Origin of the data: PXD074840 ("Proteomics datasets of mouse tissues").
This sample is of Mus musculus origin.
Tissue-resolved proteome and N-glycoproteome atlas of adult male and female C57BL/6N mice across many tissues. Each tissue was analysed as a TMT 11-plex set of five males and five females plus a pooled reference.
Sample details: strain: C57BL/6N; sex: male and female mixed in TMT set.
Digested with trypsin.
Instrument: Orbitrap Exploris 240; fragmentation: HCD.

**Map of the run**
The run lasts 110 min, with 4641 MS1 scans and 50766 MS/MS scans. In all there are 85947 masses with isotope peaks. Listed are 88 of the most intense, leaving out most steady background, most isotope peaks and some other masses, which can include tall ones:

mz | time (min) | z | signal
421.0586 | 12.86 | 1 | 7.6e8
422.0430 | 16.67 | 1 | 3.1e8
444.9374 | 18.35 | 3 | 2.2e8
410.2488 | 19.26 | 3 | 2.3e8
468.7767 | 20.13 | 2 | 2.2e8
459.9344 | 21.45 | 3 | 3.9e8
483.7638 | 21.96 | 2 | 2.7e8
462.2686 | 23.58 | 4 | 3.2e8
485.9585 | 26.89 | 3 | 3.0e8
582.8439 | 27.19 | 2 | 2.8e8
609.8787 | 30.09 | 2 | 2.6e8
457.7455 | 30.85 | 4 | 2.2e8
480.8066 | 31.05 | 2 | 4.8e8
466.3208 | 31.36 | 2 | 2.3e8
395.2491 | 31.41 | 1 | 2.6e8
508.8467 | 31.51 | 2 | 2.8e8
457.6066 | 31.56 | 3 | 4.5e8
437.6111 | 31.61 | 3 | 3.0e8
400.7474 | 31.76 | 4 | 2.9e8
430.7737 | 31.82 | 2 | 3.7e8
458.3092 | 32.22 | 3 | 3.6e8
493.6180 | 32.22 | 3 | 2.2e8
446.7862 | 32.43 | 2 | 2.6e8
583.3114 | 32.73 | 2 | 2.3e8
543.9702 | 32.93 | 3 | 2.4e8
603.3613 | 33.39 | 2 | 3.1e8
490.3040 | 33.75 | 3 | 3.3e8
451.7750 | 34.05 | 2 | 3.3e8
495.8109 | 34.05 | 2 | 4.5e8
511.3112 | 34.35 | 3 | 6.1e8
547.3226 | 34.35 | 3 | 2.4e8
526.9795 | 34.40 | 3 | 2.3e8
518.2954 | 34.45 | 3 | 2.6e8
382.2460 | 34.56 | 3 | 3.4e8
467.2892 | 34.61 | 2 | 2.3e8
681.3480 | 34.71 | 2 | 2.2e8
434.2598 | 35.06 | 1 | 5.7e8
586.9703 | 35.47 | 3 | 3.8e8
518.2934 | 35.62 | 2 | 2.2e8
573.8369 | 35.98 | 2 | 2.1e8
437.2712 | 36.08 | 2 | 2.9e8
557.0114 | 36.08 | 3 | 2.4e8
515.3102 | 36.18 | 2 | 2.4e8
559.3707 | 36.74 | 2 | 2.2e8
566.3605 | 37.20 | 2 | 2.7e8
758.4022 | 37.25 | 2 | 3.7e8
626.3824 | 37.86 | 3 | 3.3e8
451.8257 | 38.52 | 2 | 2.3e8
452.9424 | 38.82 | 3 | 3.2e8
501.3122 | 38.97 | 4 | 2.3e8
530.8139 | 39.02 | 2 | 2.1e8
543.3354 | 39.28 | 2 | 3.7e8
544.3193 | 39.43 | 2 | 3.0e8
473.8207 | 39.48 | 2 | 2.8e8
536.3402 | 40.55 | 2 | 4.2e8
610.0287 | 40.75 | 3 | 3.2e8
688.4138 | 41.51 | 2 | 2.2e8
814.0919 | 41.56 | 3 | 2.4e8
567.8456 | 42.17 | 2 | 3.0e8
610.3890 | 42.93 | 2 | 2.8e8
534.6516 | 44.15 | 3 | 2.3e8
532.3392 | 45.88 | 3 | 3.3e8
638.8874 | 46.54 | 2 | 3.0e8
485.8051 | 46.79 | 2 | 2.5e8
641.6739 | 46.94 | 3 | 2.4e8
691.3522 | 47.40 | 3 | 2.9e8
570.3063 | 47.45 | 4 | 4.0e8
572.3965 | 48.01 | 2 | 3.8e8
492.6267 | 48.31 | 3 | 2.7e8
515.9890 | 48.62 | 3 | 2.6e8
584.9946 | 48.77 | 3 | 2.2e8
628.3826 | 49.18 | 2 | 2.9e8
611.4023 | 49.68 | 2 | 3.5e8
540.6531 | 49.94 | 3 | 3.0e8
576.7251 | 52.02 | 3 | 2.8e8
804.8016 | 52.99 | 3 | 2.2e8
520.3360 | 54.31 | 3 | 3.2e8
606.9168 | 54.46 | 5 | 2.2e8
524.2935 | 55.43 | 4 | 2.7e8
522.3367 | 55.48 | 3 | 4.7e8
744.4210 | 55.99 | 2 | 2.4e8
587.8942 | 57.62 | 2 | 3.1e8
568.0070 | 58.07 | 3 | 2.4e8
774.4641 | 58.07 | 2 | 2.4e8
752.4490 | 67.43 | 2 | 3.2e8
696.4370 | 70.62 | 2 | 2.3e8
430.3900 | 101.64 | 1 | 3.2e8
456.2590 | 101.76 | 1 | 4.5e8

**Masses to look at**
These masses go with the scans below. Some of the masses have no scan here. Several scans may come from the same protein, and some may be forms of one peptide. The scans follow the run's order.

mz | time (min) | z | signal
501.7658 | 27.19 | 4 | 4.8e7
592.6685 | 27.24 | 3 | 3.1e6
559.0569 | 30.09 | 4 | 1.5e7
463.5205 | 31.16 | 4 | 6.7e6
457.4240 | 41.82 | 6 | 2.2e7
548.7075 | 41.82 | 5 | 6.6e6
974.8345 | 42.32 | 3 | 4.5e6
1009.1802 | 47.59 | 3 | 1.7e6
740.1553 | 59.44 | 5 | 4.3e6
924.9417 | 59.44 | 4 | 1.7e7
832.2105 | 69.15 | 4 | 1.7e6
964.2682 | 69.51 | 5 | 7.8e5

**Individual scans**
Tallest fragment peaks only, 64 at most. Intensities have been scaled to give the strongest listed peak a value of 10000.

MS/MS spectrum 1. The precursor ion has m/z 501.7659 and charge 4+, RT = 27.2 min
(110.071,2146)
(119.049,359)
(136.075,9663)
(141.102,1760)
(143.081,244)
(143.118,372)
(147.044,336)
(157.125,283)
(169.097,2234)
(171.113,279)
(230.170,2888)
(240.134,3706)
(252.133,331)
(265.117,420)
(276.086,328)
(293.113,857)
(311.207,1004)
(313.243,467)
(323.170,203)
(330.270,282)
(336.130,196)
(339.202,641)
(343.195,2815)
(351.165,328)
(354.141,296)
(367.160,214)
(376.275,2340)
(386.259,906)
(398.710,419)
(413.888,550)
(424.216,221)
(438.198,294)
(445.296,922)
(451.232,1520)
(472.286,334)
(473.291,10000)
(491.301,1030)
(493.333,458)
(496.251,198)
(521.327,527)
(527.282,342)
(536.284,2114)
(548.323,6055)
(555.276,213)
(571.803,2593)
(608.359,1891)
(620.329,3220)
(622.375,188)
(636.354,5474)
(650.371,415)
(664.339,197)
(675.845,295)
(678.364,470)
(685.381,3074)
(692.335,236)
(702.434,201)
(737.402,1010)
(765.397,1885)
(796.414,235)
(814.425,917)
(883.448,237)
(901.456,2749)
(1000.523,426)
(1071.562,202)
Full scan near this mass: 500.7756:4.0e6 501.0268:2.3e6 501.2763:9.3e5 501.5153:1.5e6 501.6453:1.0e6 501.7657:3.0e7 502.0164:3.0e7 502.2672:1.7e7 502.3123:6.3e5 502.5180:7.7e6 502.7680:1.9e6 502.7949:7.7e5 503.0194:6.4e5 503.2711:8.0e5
Sequence: DK(+229.16)YEPAAVSEHGDK(+229.16)
Match confidence: 98%
Peak annotations:
(110.071,2146) = imm H
(119.049,359) = ?
(136.075,9663) = imm Y
(141.102,1760) = PA-28 internal
(143.081,244) = AA internal
(143.118,372) = AV-28 internal
(147.044,336) = ?
(157.125,283) = ?
(169.097,2234) = PA internal
(171.113,279) = AV internal
(230.170,2888) = whole tag
(240.134,3706) = PAA internal
(252.133,331) = ?
(265.117,420) = YE-28 internal
(276.086,328) = ?
(293.113,857) = YE internal
(311.207,1004) = ?
(313.243,467) = ?
(323.170,203) = ?
(330.270,282) = ?
(336.130,196) = SEH-18 internal
(339.202,641) = PAAV internal
(343.195,2815) = y4^2
(351.165,328) = ?
(354.141,296) = SEH internal
(367.160,214) = ?
(376.275,2340) = y1
(386.259,906) = ?
(398.710,419) = y5-18^2
(413.888,550) = y10^3
(424.216,221) = ?
(438.198,294) = ?
(445.296,922) = a2
(451.232,1520) = y6^2
(472.286,334) = ?
(473.291,10000) = b2
(491.301,1030) = y2
(493.333,458) = K(+229.16)Y-28 internal
(496.251,198) = ?
(521.327,527) = K(+229.16)Y internal
(527.282,342) = y8-18^2
(536.284,2114) = y8^2
(548.323,6055) = y3
(555.276,213) = PAAVSE internal
(571.803,2593) = y9^2
(608.359,1891) = a3
(620.329,3220) = y10^2
(622.375,188) = ?
(636.354,5474) = b3
(650.371,415) = K(+229.16)YE internal
(664.339,197) = ?
(675.845,295) = y11-18^2
(678.364,470) = ?
(685.381,3074) = y4
(692.335,236) = ?
(702.434,201) = ?
(737.402,1010) = a4
(765.397,1885) = b4
(796.414,235) = y5-18
(814.425,917) = y5
(883.448,237) = y6-18
(901.456,2749) = y6
(1000.523,426) = y7
(1071.562,202) = y8

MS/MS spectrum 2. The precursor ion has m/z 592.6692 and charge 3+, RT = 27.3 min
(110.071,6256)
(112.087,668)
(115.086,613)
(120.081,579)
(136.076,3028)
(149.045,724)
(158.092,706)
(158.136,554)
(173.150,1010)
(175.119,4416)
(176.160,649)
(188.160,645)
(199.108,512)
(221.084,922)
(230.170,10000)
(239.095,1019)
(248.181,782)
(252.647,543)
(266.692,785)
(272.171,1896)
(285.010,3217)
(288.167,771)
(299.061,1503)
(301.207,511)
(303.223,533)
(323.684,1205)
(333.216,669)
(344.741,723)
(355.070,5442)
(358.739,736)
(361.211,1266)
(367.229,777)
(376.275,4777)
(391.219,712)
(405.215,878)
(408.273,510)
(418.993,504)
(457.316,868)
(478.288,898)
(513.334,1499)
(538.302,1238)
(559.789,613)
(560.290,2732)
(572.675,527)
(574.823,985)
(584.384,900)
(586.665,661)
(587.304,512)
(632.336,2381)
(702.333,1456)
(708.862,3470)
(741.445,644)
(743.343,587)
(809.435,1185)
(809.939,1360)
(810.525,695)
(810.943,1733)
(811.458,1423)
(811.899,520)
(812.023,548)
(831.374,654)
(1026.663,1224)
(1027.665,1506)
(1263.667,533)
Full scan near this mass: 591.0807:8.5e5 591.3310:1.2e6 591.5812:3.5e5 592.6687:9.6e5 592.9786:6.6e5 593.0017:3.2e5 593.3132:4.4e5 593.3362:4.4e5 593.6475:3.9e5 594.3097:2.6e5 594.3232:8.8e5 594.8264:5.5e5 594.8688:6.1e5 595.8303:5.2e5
Sequence: (+229.16)-K(+229.16)EVSMDDHK(+229.16)
Match confidence: 70%
Other possibilities: (+229.16)-K(+229.16)EVAM(+15.99)DDHK(+229.16) (30%)
More than one peptide fits the precursor and some of the fragments.
Peak annotations, assuming the first:
(110.071,6256) = imm H
(112.087,668) = ?
(115.086,613) = ?
(120.081,579) = ?
(136.076,3028) = ?
(149.045,724) = ?
(158.092,706) = ?
(158.136,554) = ?
(173.150,1010) = ?
(175.119,4416) = ?
(176.160,649) = ?
(188.160,645) = ?
(199.108,512) = ?
(221.084,922) = ?
(230.170,10000) = whole tag
(239.095,1019) = ?
(248.181,782) = ?
(252.647,543) = ?
(266.692,785) = ?
(272.171,1896) = ?
(285.010,3217) = ?
(288.167,771) = ?
(299.061,1503) = ?
(301.207,511) = ?
(303.223,533) = ?
(323.684,1205) = ?
(333.216,669) = ?
(344.741,723) = ?
(355.070,5442) = ?
(358.739,736) = b2^2
(361.211,1266) = ?
(367.229,777) = ?
(376.275,4777) = y1
(391.219,712) = ?
(405.215,878) = ?
(408.273,510) = b3^2
(418.993,504) = ?
(457.316,868) = ?
(478.288,898) = ?
(513.334,1499) = y2
(538.302,1238) = ?
(559.789,613) = ?
(560.290,2732) = ?
(572.675,527) = ?
(574.823,985) = b6^2
(584.384,900) = ?
(586.665,661) = precursor-18^3
(587.304,512) = ?
(632.336,2381) = b7^2
(702.333,1456) = ?
(708.862,3470) = ?
(741.445,644) = ?
(743.343,587) = ?
(809.435,1185) = ?
(809.939,1360) = ?
(810.525,695) = ?
(810.943,1733) = ?
(811.458,1423) = ?
(811.899,520) = ?
(812.023,548) = ?
(831.374,654) = ?
(1026.663,1224) = ?
(1027.665,1506) = ?
(1263.667,533) = b7

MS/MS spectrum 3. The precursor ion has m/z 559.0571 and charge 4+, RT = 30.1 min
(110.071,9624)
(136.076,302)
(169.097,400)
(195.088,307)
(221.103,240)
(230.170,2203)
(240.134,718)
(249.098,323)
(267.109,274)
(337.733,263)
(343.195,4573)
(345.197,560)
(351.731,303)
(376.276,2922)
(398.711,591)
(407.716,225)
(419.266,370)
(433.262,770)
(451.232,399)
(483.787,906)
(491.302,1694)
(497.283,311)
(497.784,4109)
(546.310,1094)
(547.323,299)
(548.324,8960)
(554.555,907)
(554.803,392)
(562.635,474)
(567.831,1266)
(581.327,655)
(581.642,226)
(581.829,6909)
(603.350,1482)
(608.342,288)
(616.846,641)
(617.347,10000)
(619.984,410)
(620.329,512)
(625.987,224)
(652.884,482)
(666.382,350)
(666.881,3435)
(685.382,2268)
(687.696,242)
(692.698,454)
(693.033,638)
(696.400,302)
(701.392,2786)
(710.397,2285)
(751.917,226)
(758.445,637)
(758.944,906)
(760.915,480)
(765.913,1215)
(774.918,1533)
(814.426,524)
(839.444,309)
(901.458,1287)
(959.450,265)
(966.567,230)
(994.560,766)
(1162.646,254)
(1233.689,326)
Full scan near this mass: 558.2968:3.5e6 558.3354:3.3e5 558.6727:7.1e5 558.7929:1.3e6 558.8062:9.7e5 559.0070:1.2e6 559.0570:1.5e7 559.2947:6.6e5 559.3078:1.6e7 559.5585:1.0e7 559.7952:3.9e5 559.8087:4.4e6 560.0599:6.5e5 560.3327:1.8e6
Relative to scan 1, the neutral mass is about 229.16 Da heavier. Shared peaks include scan 1's y2, y3, y4, y4^2, y5, y6, y6^2 and y10^2. Shifted by that mass: scan 1's b4 to 994.56.
Sequence: (+229.16)-DK(+229.16)YEPAAVSEHGDK(+229.16)
Match confidence: 99%
Peak annotations:
(110.071,9624) = imm H
(136.076,302) = imm Y
(169.097,400) = PA internal
(195.088,307) = HG internal
(221.103,240) = ?
(230.170,2203) = whole tag
(240.134,718) = PAA internal
(249.098,323) = EH-18 internal
(267.109,274) = EH internal
(337.733,263) = ?
(343.195,4573) = y4^2
(345.197,560) = b1
(351.731,303) = b2^2
(376.276,2922) = y1
(398.711,591) = y5-18^2
(407.716,225) = y5^2
(419.266,370) = ?
(433.262,770) = b3^2
(451.232,399) = y6^2
(483.787,906) = ?
(491.302,1694) = y2
(497.283,311) = ?
(497.784,4109) = b4^2
(546.310,1094) = b5^2
(547.323,299) = ?
(548.324,8960) = y3
(554.555,907) = precursor-18^4
(554.803,392) = precursor-17^4
(562.635,474) = b11^3
(567.831,1266) = ?
(581.327,655) = ?
(581.642,226) = b12^3
(581.829,6909) = b6^2
(603.350,1482) = ?
(608.342,288) = b7-18^2
(616.846,641) = ?
(617.347,10000) = b7^2
(619.984,410) = b13^3
(620.329,512) = y10^2
(625.987,224) = ?
(652.884,482) = ?
(666.382,350) = ?
(666.881,3435) = b8^2
(685.382,2268) = y4
(687.696,242) = ?
(692.698,454) = ?
(693.033,638) = ?
(696.400,302) = ?
(701.392,2786) = b9-18^2
(710.397,2285) = b9^2
(751.917,226) = ?
(758.445,637) = ?
(758.944,906) = ?
(760.915,480) = ?
(765.913,1215) = b10-18^2
(774.918,1533) = b10^2
(814.426,524) = y5
(839.444,309) = ?
(901.458,1287) = y6
(959.450,265) = ?
(966.567,230) = a4
(994.560,766) = b4
(1162.646,254) = b6
(1233.689,326) = b7

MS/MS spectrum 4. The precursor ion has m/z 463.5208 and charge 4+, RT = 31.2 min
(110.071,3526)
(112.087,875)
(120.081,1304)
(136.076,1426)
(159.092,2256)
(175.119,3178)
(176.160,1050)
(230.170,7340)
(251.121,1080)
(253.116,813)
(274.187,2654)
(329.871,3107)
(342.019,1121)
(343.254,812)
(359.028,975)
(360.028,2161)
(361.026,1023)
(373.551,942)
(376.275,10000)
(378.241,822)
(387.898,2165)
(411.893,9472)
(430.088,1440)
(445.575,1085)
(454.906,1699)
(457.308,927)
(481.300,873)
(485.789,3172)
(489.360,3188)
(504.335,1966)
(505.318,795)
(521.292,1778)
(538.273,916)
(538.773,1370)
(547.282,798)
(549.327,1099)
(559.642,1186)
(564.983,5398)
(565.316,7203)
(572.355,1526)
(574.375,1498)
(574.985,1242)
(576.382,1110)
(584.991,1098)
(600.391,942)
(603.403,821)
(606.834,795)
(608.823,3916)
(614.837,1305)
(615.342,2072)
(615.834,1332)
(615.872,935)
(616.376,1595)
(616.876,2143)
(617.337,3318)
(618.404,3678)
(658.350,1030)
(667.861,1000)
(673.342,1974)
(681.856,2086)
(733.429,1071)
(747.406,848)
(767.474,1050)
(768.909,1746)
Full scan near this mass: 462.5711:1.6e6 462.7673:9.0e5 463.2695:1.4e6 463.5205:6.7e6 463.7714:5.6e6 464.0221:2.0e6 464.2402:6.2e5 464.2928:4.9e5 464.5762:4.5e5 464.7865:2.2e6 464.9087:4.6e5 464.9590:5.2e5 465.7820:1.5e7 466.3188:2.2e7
Sequence: (+229.16)-K(+229.16)ERDMDELK(+229.16)
Match confidence: 95%
Peak annotations:
(110.071,3526) = ?
(112.087,875) = imm R-17
(120.081,1304) = ?
(136.076,1426) = ?
(159.092,2256) = ?
(175.119,3178) = ?
(176.160,1050) = ?
(230.170,7340) = whole tag
(251.121,1080) = ?
(253.116,813) = ?
(274.187,2654) = ?
(329.871,3107) = b4^3
(342.019,1121) = ?
(343.254,812) = ?
(359.028,975) = ?
(360.028,2161) = ?
(361.026,1023) = ?
(373.551,942) = b5^3
(376.275,10000) = y1
(378.241,822) = ?
(387.898,2165) = ?
(411.893,9472) = b6^3
(430.088,1440) = ?
(445.575,1085) = ?
(454.906,1699) = b7^3
(457.308,927) = ?
(481.300,873) = ?
(485.789,3172) = b4-17^2
(489.360,3188) = y2
(504.335,1966) = ?
(505.318,795) = ?
(521.292,1778) = ?
(538.273,916) = ?
(538.773,1370) = ?
(547.282,798) = ?
(549.327,1099) = ?
(559.642,1186) = ?
(564.983,5398) = ?
(565.316,7203) = ?
(572.355,1526) = ?
(574.375,1498) = ?
(574.985,1242) = ?
(576.382,1110) = ?
(584.991,1098) = ?
(600.391,942) = y3-18
(603.403,821) = ?
(606.834,795) = ?
(608.823,3916) = b6-17^2
(614.837,1305) = ?
(615.342,2072) = ?
(615.834,1332) = ?
(615.872,935) = ?
(616.376,1595) = ?
(616.876,2143) = ?
(617.337,3318) = b6^2
(618.404,3678) = y3
(658.350,1030) = ?
(667.861,1000) = ?
(673.342,1974) = b7-17^2
(681.856,2086) = b7^2
(733.429,1071) = y4
(747.406,848) = ?
(767.474,1050) = ?
(768.909,1746) = ?

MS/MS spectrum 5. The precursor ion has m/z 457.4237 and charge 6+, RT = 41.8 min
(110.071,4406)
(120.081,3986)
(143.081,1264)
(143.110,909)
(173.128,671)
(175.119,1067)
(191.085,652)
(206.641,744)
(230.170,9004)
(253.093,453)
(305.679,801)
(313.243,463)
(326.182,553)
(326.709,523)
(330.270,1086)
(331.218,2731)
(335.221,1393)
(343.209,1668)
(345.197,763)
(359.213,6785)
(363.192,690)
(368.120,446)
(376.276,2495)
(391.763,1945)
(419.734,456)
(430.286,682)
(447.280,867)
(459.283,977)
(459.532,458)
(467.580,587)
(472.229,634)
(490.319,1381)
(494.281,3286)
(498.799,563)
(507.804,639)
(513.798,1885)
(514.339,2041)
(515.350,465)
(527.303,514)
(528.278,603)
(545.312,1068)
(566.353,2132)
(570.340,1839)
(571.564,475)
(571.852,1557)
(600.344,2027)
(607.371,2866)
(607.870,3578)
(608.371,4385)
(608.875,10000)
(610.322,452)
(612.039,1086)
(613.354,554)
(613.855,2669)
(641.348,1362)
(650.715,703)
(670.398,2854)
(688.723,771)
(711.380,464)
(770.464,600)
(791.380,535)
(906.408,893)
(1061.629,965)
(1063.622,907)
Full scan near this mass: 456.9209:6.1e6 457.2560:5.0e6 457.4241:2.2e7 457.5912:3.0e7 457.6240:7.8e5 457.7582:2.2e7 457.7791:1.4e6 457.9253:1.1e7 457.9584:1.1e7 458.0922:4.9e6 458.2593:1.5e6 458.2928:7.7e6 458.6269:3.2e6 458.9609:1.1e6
Sequence: (+229.16)-EVSMDDHK(+229.16)LSLDELHRK(+229.16)
Match confidence: 99%
Peak annotations:
(110.071,4406) = imm H
(120.081,3986) = ?
(143.081,1264) = ?
(143.110,909) = ?
(173.128,671) = ?
(175.119,1067) = ?
(191.085,652) = ?
(206.641,744) = ?
(230.170,9004) = whole tag
(253.093,453) = ?
(305.679,801) = ?
(313.243,463) = ?
(326.182,553) = ?
(326.709,523) = y3-17^2
(330.270,1086) = ?
(331.218,2731) = a1
(335.221,1393) = y3^2
(343.209,1668) = ?
(345.197,763) = ?
(359.213,6785) = b1
(363.192,690) = ?
(368.120,446) = DDH internal
(376.276,2495) = y1
(391.763,1945) = y4^2
(419.734,456) = ?
(430.286,682) = a2
(447.280,867) = y5-18^2
(459.283,977) = ?
(459.532,458) = ?
(467.580,587) = b8^3
(472.229,634) = ?
(490.319,1381) = ?
(494.281,3286) = ?
(498.799,563) = ?
(507.804,639) = ?
(513.798,1885) = y6^2
(514.339,2041) = ?
(515.350,465) = y2-17
(527.303,514) = b3-18
(528.278,603) = ?
(545.312,1068) = b3
(566.353,2132) = y10^3
(570.340,1839) = y7^2
(571.564,475) = ?
(571.852,1557) = ?
(600.344,2027) = ?
(607.371,2866) = ?
(607.870,3578) = ?
(608.371,4385) = ?
(608.875,10000) = ?
(610.322,452) = b12^3
(612.039,1086) = y11^3
(613.354,554) = ?
(613.855,2669) = y8^2
(641.348,1362) = ?
(650.715,703) = ?
(670.398,2854) = y9^2
(688.723,771) = y13^3
(711.380,464) = ?
(770.464,600) = ?
(791.380,535) = b5
(906.408,893) = b6
(1061.629,965) = ?
(1063.622,907) = ?

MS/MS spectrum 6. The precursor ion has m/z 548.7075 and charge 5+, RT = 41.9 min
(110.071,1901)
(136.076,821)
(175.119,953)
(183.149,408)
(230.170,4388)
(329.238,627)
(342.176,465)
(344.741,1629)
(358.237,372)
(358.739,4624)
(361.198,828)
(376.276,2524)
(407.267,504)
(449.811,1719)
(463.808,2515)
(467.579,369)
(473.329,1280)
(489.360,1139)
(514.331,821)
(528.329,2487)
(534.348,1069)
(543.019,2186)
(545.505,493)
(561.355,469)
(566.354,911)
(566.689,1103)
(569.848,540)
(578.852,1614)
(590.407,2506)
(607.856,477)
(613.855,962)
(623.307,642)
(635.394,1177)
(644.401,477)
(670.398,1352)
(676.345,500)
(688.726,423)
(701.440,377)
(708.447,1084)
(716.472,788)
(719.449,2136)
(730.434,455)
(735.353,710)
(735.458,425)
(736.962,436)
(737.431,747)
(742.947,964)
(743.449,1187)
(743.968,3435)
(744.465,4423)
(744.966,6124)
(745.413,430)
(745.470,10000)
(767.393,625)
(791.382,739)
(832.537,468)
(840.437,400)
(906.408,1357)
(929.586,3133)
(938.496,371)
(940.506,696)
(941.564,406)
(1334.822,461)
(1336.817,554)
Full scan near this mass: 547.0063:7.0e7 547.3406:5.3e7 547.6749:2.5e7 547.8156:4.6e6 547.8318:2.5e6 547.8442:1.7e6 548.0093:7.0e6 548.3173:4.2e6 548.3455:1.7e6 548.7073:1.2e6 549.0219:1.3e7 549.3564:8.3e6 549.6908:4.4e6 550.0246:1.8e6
Same neutral mass as scan 5, in a different charge state and at about the same time. Shared peaks include that scan's b5, b6, b8^3, y1, y8^2, y9^2, y10^3 and y13^3.
Sequence: (+229.16)-EVSMDDHK(+229.16)LSLDELHRK(+229.16)
Match confidence: 90%
Peak annotations:
(110.071,1901) = imm H
(136.076,821) = ?
(175.119,953) = ?
(183.149,408) = ?
(230.170,4388) = whole tag
(329.238,627) = ?
(342.176,465) = ?
(344.741,1629) = ?
(358.237,372) = ?
(358.739,4624) = ?
(361.198,828) = ?
(376.276,2524) = y1
(407.267,504) = ?
(449.811,1719) = ?
(463.808,2515) = ?
(467.579,369) = b8^3
(473.329,1280) = ?
(489.360,1139) = ?
(514.331,821) = ?
(528.329,2487) = ?
(534.348,1069) = ?
(543.019,2186) = ?
(545.505,493) = ?
(561.355,469) = ?
(566.354,911) = y10^3
(566.689,1103) = y10^3+i
(569.848,540) = ?
(578.852,1614) = ?
(590.407,2506) = ?
(607.856,477) = ?
(613.855,962) = y8^2
(623.307,642) = ?
(635.394,1177) = ?
(644.401,477) = ?
(670.398,1352) = y9^2
(676.345,500) = ?
(688.726,423) = y13^3
(701.440,377) = ?
(708.447,1084) = ?
(716.472,788) = ?
(719.449,2136) = ?
(730.434,455) = ?
(735.353,710) = ?
(735.458,425) = ?
(736.962,436) = ?
(737.431,747) = ?
(742.947,964) = ?
(743.449,1187) = ?
(743.968,3435) = ?
(744.465,4423) = ?
(744.966,6124) = ?
(745.413,430) = ?
(745.470,10000) = ?
(767.393,625) = ?
(791.382,739) = b5
(832.537,468) = ?
(840.437,400) = ?
(906.408,1357) = b6
(929.586,3133) = ?
(938.496,371) = ?
(940.506,696) = ?
(941.564,406) = ?
(1334.822,461) = ?
(1336.817,554) = ?

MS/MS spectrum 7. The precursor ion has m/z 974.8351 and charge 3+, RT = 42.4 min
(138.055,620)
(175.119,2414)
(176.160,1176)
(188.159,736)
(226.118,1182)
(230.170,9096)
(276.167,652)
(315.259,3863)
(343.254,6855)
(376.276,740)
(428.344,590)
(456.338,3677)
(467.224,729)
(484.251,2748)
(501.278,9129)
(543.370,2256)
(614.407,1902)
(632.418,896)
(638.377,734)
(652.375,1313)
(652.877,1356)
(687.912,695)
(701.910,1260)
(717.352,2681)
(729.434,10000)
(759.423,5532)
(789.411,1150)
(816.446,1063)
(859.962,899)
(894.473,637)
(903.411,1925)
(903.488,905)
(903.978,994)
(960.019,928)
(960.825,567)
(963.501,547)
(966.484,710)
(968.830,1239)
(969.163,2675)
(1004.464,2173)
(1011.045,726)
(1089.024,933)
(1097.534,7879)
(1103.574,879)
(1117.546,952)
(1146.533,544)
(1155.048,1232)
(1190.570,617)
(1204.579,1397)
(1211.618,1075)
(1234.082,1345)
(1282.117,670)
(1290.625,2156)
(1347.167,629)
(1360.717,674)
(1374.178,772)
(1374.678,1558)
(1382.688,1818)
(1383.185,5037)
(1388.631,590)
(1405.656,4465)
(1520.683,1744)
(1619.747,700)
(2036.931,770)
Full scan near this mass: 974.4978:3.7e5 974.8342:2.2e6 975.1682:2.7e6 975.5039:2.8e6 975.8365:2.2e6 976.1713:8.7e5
Sequence: (+229.16)-IISAN(+0.98)GC(+57.02)K(+229.16)VDNSSLTGESEPQTR
Match confidence: 99%
Peak annotations:
(138.055,620) = ?
(175.119,2414) = y1
(176.160,1176) = ?
(188.159,736) = ?
(226.118,1182) = PQ internal
(230.170,9096) = whole tag
(276.167,652) = y2
(315.259,3863) = a1
(343.254,6855) = b1
(376.276,740) = ?
(428.344,590) = a2
(456.338,3677) = b2
(467.224,729) = ?
(484.251,2748) = y4-17
(501.278,9129) = y4
(543.370,2256) = b3
(614.407,1902) = b4
(632.418,896) = ?
(638.377,734) = ?
(652.375,1313) = b8^2
(652.877,1356) = b8^2+i
(687.912,695) = ?
(701.910,1260) = b9^2
(717.352,2681) = y6
(729.434,10000) = b5
(759.423,5532) = b10^2
(789.411,1150) = ?
(816.446,1063) = b11^2
(859.962,899) = b12^2
(894.473,637) = b13-18^2
(903.411,1925) = y8
(903.488,905) = ?
(903.978,994) = ?
(960.019,928) = b14^2
(960.825,567) = ?
(963.501,547) = ?
(966.484,710) = ?
(968.830,1239) = precursor-18^3
(969.163,2675) = precursor-17^3
(1004.464,2173) = y9
(1011.045,726) = ?
(1089.024,933) = y18-17^2
(1097.534,7879) = y18^2
(1103.574,879) = b17^2
(1117.546,952) = y10
(1146.533,544) = y19-17^2
(1155.048,1232) = y19^2
(1190.570,617) = y20^2
(1204.579,1397) = y11
(1211.618,1075) = b19^2
(1234.082,1345) = y21^2
(1282.117,670) = y22-17^2
(1290.625,2156) = y22^2
(1347.167,629) = ?
(1360.717,674) = ?
(1374.178,772) = ?
(1374.678,1558) = ?
(1382.688,1818) = ?
(1383.185,5037) = ?
(1388.631,590) = y13-17
(1405.656,4465) = y13
(1520.683,1744) = y14
(1619.747,700) = y15
(2036.931,770) = ?

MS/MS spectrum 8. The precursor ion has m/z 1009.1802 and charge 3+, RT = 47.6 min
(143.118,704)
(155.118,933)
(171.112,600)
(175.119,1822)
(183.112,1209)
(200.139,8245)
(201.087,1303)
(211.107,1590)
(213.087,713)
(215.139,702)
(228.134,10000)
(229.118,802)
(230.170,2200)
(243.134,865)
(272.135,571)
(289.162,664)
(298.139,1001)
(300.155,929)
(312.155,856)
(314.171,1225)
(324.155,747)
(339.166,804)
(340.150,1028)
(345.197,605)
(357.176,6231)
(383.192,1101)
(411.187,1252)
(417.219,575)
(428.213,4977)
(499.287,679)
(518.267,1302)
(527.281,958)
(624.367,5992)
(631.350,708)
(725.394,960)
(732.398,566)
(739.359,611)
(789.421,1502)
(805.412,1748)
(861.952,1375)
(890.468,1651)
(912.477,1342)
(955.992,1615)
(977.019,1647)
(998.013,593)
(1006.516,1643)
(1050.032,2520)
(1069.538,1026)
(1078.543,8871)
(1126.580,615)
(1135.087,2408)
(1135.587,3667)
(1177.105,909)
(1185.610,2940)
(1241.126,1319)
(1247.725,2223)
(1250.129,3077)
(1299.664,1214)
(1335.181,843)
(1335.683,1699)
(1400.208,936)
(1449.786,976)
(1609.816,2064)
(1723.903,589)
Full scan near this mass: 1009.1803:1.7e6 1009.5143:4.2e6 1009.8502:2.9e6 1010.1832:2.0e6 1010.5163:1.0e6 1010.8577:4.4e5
Sequence: NLEAVETLGSTSTIC(+57.02)SDK(+229.16)TGTLTQNR
Match confidence: 99%
Peak annotations:
(143.118,704) = AV-28 internal
(155.118,933) = ?
(171.112,600) = AV internal
(175.119,1822) = y1
(183.112,1209) = ?
(200.139,8245) = a2
(201.087,1303) = EA internal
(211.107,1590) = b2-17
(213.087,713) = ?
(215.139,702) = TL internal
(228.134,10000) = b2
(229.118,802) = VE internal
(230.170,2200) = whole tag
(243.134,865) = LE internal
(272.135,571) = y2-17
(289.162,664) = y2
(298.139,1001) = ?
(300.155,929) = EAV internal
(312.155,856) = ?
(314.171,1225) = LEA internal
(324.155,747) = ?
(339.166,804) = b3-18
(340.150,1028) = b3-17
(345.197,605) = ?
(357.176,6231) = b3
(383.192,1101) = ?
(411.187,1252) = b4-17
(417.219,575) = y3
(428.213,4977) = b4
(499.287,679) = a5
(518.267,1302) = y4
(527.281,958) = b5
(624.367,5992) = y9^2
(631.350,708) = y5
(725.394,960) = y11^2
(732.398,566) = y6
(739.359,611) = b7-18
(789.421,1502) = y7
(805.412,1748) = y12^2
(861.952,1375) = y13^2
(890.468,1651) = y8
(912.477,1342) = y14^2
(955.992,1615) = y15^2
(977.019,1647) = ?
(998.013,593) = ?
(1006.516,1643) = y16^2
(1050.032,2520) = y17^2
(1069.538,1026) = y18-18^2
(1078.543,8871) = y18^2
(1126.580,615) = y19-17^2
(1135.087,2408) = y19^2
(1135.587,3667) = y19^2+i
(1177.105,909) = y20-17^2
(1185.610,2940) = y20^2
(1241.126,1319) = y21-18^2
(1247.725,2223) = y9
(1250.129,3077) = y21^2
(1299.664,1214) = y22^2
(1335.181,843) = y23^2
(1335.683,1699) = y23^2+i
(1400.208,936) = ?
(1449.786,976) = y11
(1609.816,2064) = y12
(1723.903,589) = ?

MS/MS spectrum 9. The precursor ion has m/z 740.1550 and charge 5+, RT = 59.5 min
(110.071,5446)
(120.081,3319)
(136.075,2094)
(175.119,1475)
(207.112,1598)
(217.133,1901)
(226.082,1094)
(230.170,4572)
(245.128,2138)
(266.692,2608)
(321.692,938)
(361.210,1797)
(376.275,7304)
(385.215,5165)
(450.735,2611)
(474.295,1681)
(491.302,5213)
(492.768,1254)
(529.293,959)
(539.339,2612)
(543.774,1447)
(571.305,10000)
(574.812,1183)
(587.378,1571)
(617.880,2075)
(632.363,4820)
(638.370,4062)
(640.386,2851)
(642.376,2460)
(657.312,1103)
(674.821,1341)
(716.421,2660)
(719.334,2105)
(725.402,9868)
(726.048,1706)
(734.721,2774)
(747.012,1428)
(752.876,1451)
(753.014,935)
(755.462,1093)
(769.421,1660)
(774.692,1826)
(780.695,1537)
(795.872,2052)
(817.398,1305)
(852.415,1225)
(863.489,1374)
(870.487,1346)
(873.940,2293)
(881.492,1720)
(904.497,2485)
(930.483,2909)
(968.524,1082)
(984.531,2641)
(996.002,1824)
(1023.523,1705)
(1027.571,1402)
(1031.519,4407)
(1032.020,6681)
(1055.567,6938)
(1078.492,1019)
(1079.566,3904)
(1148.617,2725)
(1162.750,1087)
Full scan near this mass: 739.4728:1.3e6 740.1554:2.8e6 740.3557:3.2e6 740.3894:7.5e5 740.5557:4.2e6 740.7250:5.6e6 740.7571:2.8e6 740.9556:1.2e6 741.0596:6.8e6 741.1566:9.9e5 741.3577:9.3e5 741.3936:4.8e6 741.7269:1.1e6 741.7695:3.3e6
Sequence: (+229.16)-MTVAHMWFDNQIHEADTTENQSGVSFDK(+229.16)
Match confidence: 99%
Peak annotations:
(110.071,5446) = imm H
(120.081,3319) = imm F
(136.075,2094) = ?
(175.119,1475) = ?
(207.112,1598) = ?
(217.133,1901) = ?
(226.082,1094) = ?
(230.170,4572) = whole tag
(245.128,2138) = ?
(266.692,2608) = ?
(321.692,938) = ?
(361.210,1797) = b1
(376.275,7304) = y1
(385.215,5165) = b5^2
(450.735,2611) = b6^2
(474.295,1681) = ?
(491.302,5213) = y2
(492.768,1254) = ?
(529.293,959) = ?
(539.339,2612) = ?
(543.774,1447) = b7^2
(571.305,10000) = ?
(574.812,1183) = ?
(587.378,1571) = ?
(617.880,2075) = ?
(632.363,4820) = b4
(638.370,4062) = y3
(640.386,2851) = ?
(642.376,2460) = ?
(657.312,1103) = b14^3
(674.821,1341) = b9^2
(716.421,2660) = ?
(719.334,2105) = b16^3
(725.402,9868) = y4
(726.048,1706) = ?
(734.721,2774) = ?
(747.012,1428) = ?
(752.876,1451) = ?
(753.014,935) = b17^3
(755.462,1093) = ?
(769.421,1660) = b5
(774.692,1826) = ?
(780.695,1537) = ?
(795.872,2052) = b11^2
(817.398,1305) = ?
(852.415,1225) = b12^2
(863.489,1374) = y6-18
(870.487,1346) = ?
(873.940,2293) = ?
(881.492,1720) = y6
(904.497,2485) = ?
(930.483,2909) = ?
(968.524,1082) = y7
(984.531,2641) = ?
(996.002,1824) = ?
(1023.523,1705) = ?
(1027.571,1402) = ?
(1031.519,4407) = ?
(1032.020,6681) = ?
(1055.567,6938) = ?
(1078.492,1019) = b16^2
(1079.566,3904) = ?
(1148.617,2725) = ?
(1162.750,1087) = ?

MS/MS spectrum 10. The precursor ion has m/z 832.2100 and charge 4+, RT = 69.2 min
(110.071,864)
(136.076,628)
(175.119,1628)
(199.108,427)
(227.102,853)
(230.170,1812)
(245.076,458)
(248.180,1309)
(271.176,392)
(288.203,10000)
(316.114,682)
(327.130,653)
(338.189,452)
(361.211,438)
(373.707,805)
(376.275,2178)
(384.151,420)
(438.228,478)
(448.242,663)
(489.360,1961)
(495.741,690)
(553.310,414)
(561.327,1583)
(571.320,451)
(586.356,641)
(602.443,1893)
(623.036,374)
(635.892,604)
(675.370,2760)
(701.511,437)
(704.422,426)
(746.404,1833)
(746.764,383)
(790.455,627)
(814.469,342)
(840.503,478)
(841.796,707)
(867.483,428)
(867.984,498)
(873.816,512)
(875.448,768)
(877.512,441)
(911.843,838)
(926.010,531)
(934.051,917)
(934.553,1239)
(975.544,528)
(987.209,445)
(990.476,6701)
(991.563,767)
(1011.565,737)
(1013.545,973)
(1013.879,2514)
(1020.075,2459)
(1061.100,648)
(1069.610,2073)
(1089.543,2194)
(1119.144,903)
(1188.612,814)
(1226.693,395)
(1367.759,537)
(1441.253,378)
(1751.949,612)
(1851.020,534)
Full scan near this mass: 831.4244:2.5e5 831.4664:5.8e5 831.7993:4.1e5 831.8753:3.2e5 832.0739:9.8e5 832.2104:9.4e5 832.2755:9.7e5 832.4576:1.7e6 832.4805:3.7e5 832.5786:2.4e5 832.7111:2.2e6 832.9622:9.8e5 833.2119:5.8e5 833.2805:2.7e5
Sequence: (+229.16)-MSINAEDVVVGDLVEVK(+229.16)GGDRIPADLR
Match confidence: 99%
Peak annotations:
(110.071,864) = ?
(136.076,628) = ?
(175.119,1628) = y1
(199.108,427) = ?
(227.102,853) = ?
(230.170,1812) = whole tag
(245.076,458) = ED internal
(248.180,1309) = ?
(271.176,392) = y2-17
(288.203,10000) = y2
(316.114,682) = AED internal
(327.130,653) = ?
(338.189,452) = y9^3
(361.211,438) = b1
(373.707,805) = ?
(376.275,2178) = ?
(384.151,420) = ?
(438.228,478) = ?
(448.242,663) = b2
(489.360,1961) = ?
(495.741,690) = ?
(553.310,414) = y5-18
(561.327,1583) = b3
(571.320,451) = y5
(586.356,641) = ?
(602.443,1893) = ?
(623.036,374) = y15^3
(635.892,604) = ?
(675.370,2760) = b4
(701.511,437) = ?
(704.422,426) = ?
(746.404,1833) = b5
(746.764,383) = ?
(790.455,627) = ?
(814.469,342) = ?
(840.503,478) = y7
(841.796,707) = ?
(867.483,428) = ?
(867.984,498) = ?
(873.816,512) = ?
(875.448,768) = b6
(877.512,441) = y14^2
(911.843,838) = ?
(926.010,531) = ?
(934.051,917) = y15^2
(934.553,1239) = y15^2+i
(975.544,528) = ?
(987.209,445) = ?
(990.476,6701) = b7
(991.563,767) = y16^2
(1011.565,737) = y17-17^2
(1013.545,973) = b25^3
(1013.879,2514) = b25^3+i
(1020.075,2459) = y17^2
(1061.100,648) = y18-17^2
(1069.610,2073) = y18^2
(1089.543,2194) = b8
(1119.144,903) = y19^2
(1188.612,814) = b9
(1226.693,395) = ?
(1367.759,537) = ?
(1441.253,378) = ?
(1751.949,612) = ?
(1851.020,534) = ?

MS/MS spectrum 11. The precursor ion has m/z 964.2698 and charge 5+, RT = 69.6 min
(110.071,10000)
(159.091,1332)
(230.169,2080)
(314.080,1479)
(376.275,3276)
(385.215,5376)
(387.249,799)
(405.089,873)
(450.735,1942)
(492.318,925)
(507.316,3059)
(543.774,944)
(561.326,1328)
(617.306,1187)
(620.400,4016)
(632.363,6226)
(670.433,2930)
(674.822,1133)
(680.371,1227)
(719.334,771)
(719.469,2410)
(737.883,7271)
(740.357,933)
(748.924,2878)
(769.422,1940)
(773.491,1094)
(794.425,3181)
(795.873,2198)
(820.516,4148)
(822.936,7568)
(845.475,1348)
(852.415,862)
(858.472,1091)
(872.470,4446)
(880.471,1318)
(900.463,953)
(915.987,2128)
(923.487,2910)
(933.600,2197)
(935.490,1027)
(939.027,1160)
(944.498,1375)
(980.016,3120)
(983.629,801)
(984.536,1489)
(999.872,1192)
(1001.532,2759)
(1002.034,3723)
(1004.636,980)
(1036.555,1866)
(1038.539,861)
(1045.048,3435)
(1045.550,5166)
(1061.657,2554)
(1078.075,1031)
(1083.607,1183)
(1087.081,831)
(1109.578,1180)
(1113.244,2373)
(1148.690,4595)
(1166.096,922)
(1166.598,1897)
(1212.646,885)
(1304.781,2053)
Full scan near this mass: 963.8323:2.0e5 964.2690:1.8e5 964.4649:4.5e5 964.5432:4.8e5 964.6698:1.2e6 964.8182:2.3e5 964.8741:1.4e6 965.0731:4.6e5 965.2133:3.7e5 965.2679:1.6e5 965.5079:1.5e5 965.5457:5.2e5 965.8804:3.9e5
Against scan 9, the neutral mass is about 1120.57 Da heavier. Recurring here: scan 9's b5, b5^2, b6^2, b7^2, b9^2, b11^2, b12^2 and b16^3.
Sequence: (+229.16)-MTVAHMWFDNQIHEADTTENQSGVSFDK(+229.16)TSATWFALSR
Match confidence: 90%
Peak annotations:
(110.071,10000) = imm H
(159.091,1332) = imm W
(230.169,2080) = whole tag
(314.080,1479) = ?
(376.275,3276) = ?
(385.215,5376) = b5^2
(387.249,799) = ?
(405.089,873) = ?
(450.735,1942) = b6^2
(492.318,925) = ?
(507.316,3059) = ?
(543.774,944) = b7^2
(561.326,1328) = b3
(617.306,1187) = b8^2
(620.400,4016) = ?
(632.363,6226) = b4
(670.433,2930) = ?
(674.822,1133) = b9^2
(680.371,1227) = ?
(719.334,771) = b16^3
(719.469,2410) = ?
(737.883,7271) = ?
(740.357,933) = ?
(748.924,2878) = y11^2
(769.422,1940) = b5
(773.491,1094) = ?
(794.425,3181) = ?
(795.873,2198) = b11^2
(820.516,4148) = ?
(822.936,7568) = ?
(845.475,1348) = ?
(852.415,862) = b12^2
(858.472,1091) = ?
(872.470,4446) = a6
(880.471,1318) = y7
(900.463,953) = b6
(915.987,2128) = ?
(923.487,2910) = y14^2
(933.600,2197) = ?
(935.490,1027) = ?
(939.027,1160) = ?
(944.498,1375) = ?
(980.016,3120) = ?
(983.629,801) = ?
(984.536,1489) = ?
(999.872,1192) = ?
(1001.532,2759) = y16^2
(1002.034,3723) = y16^2+i
(1004.636,980) = ?
(1036.555,1866) = ?
(1038.539,861) = y9
(1045.048,3435) = y17^2
(1045.550,5166) = y17^2+i
(1061.657,2554) = ?
(1078.075,1031) = ?
(1083.607,1183) = ?
(1087.081,831) = ?
(1109.578,1180) = ?
(1113.244,2373) = ?
(1148.690,4595) = ?
(1166.096,922) = y19^2
(1166.598,1897) = y19^2+i
(1212.646,885) = ?
(1304.781,2053) = ?

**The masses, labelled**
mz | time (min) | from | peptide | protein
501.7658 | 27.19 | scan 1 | DK(+229.16)YEPAAVSEHGDK(+229.16) | Atp1a1
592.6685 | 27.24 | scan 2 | (+229.16)-K(+229.16)EVSMDDHK(+229.16) (uncertain) | Atp1a1, if the peptide is right
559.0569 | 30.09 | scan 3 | (+229.16)-DK(+229.16)YEPAAVSEHGDK(+229.16) | Atp1a1
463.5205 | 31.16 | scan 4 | (+229.16)-K(+229.16)ERDMDELK(+229.16) | Atp1a1
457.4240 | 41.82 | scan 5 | (+229.16)-EVSMDDHK(+229.16)LSLDELHRK(+229.16) | Atp1a1
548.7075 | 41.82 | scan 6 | (+229.16)-EVSMDDHK(+229.16)LSLDELHRK(+229.16) | Atp1a1
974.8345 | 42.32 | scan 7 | (+229.16)-IISAN(+0.98)GC(+57.02)K(+229.16)VDNSSLTGESEPQTR | Atp1a1
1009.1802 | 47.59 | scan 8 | NLEAVETLGSTSTIC(+57.02)SDK(+229.16)TGTLTQNR | Atp1a1 (or a close relative)
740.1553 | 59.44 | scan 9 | (+229.16)-MTVAHMWFDNQIHEADTTENQSGVSFDK(+229.16) | Atp1a1
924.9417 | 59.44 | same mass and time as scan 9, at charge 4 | (+229.16)-MTVAHMWFDNQIHEADTTENQSGVSFDK(+229.16) | Atp1a1
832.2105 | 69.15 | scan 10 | (+229.16)-MSINAEDVVVGDLVEVK(+229.16)GGDRIPADLR | Atp1a1
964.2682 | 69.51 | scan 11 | (+229.16)-MTVAHMWFDNQIHEADTTENQSGVSFDK(+229.16)TSATWFALSR | Atp1a1

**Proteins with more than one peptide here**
- Scans 1, 3, 4, 5, 6, 7, 8, 9, 10 and 11: 8 peptides of Sodium/potassium-transporting ATPase subunit alpha-1 (Atp1a1, Q8VDN2). These scans cover residues 8-21, 28-36, 38-54, 178-227 and 360-423 of its 1023 residues. 1 of the peptides could also come from a close relative. Scan 2 may belong here too.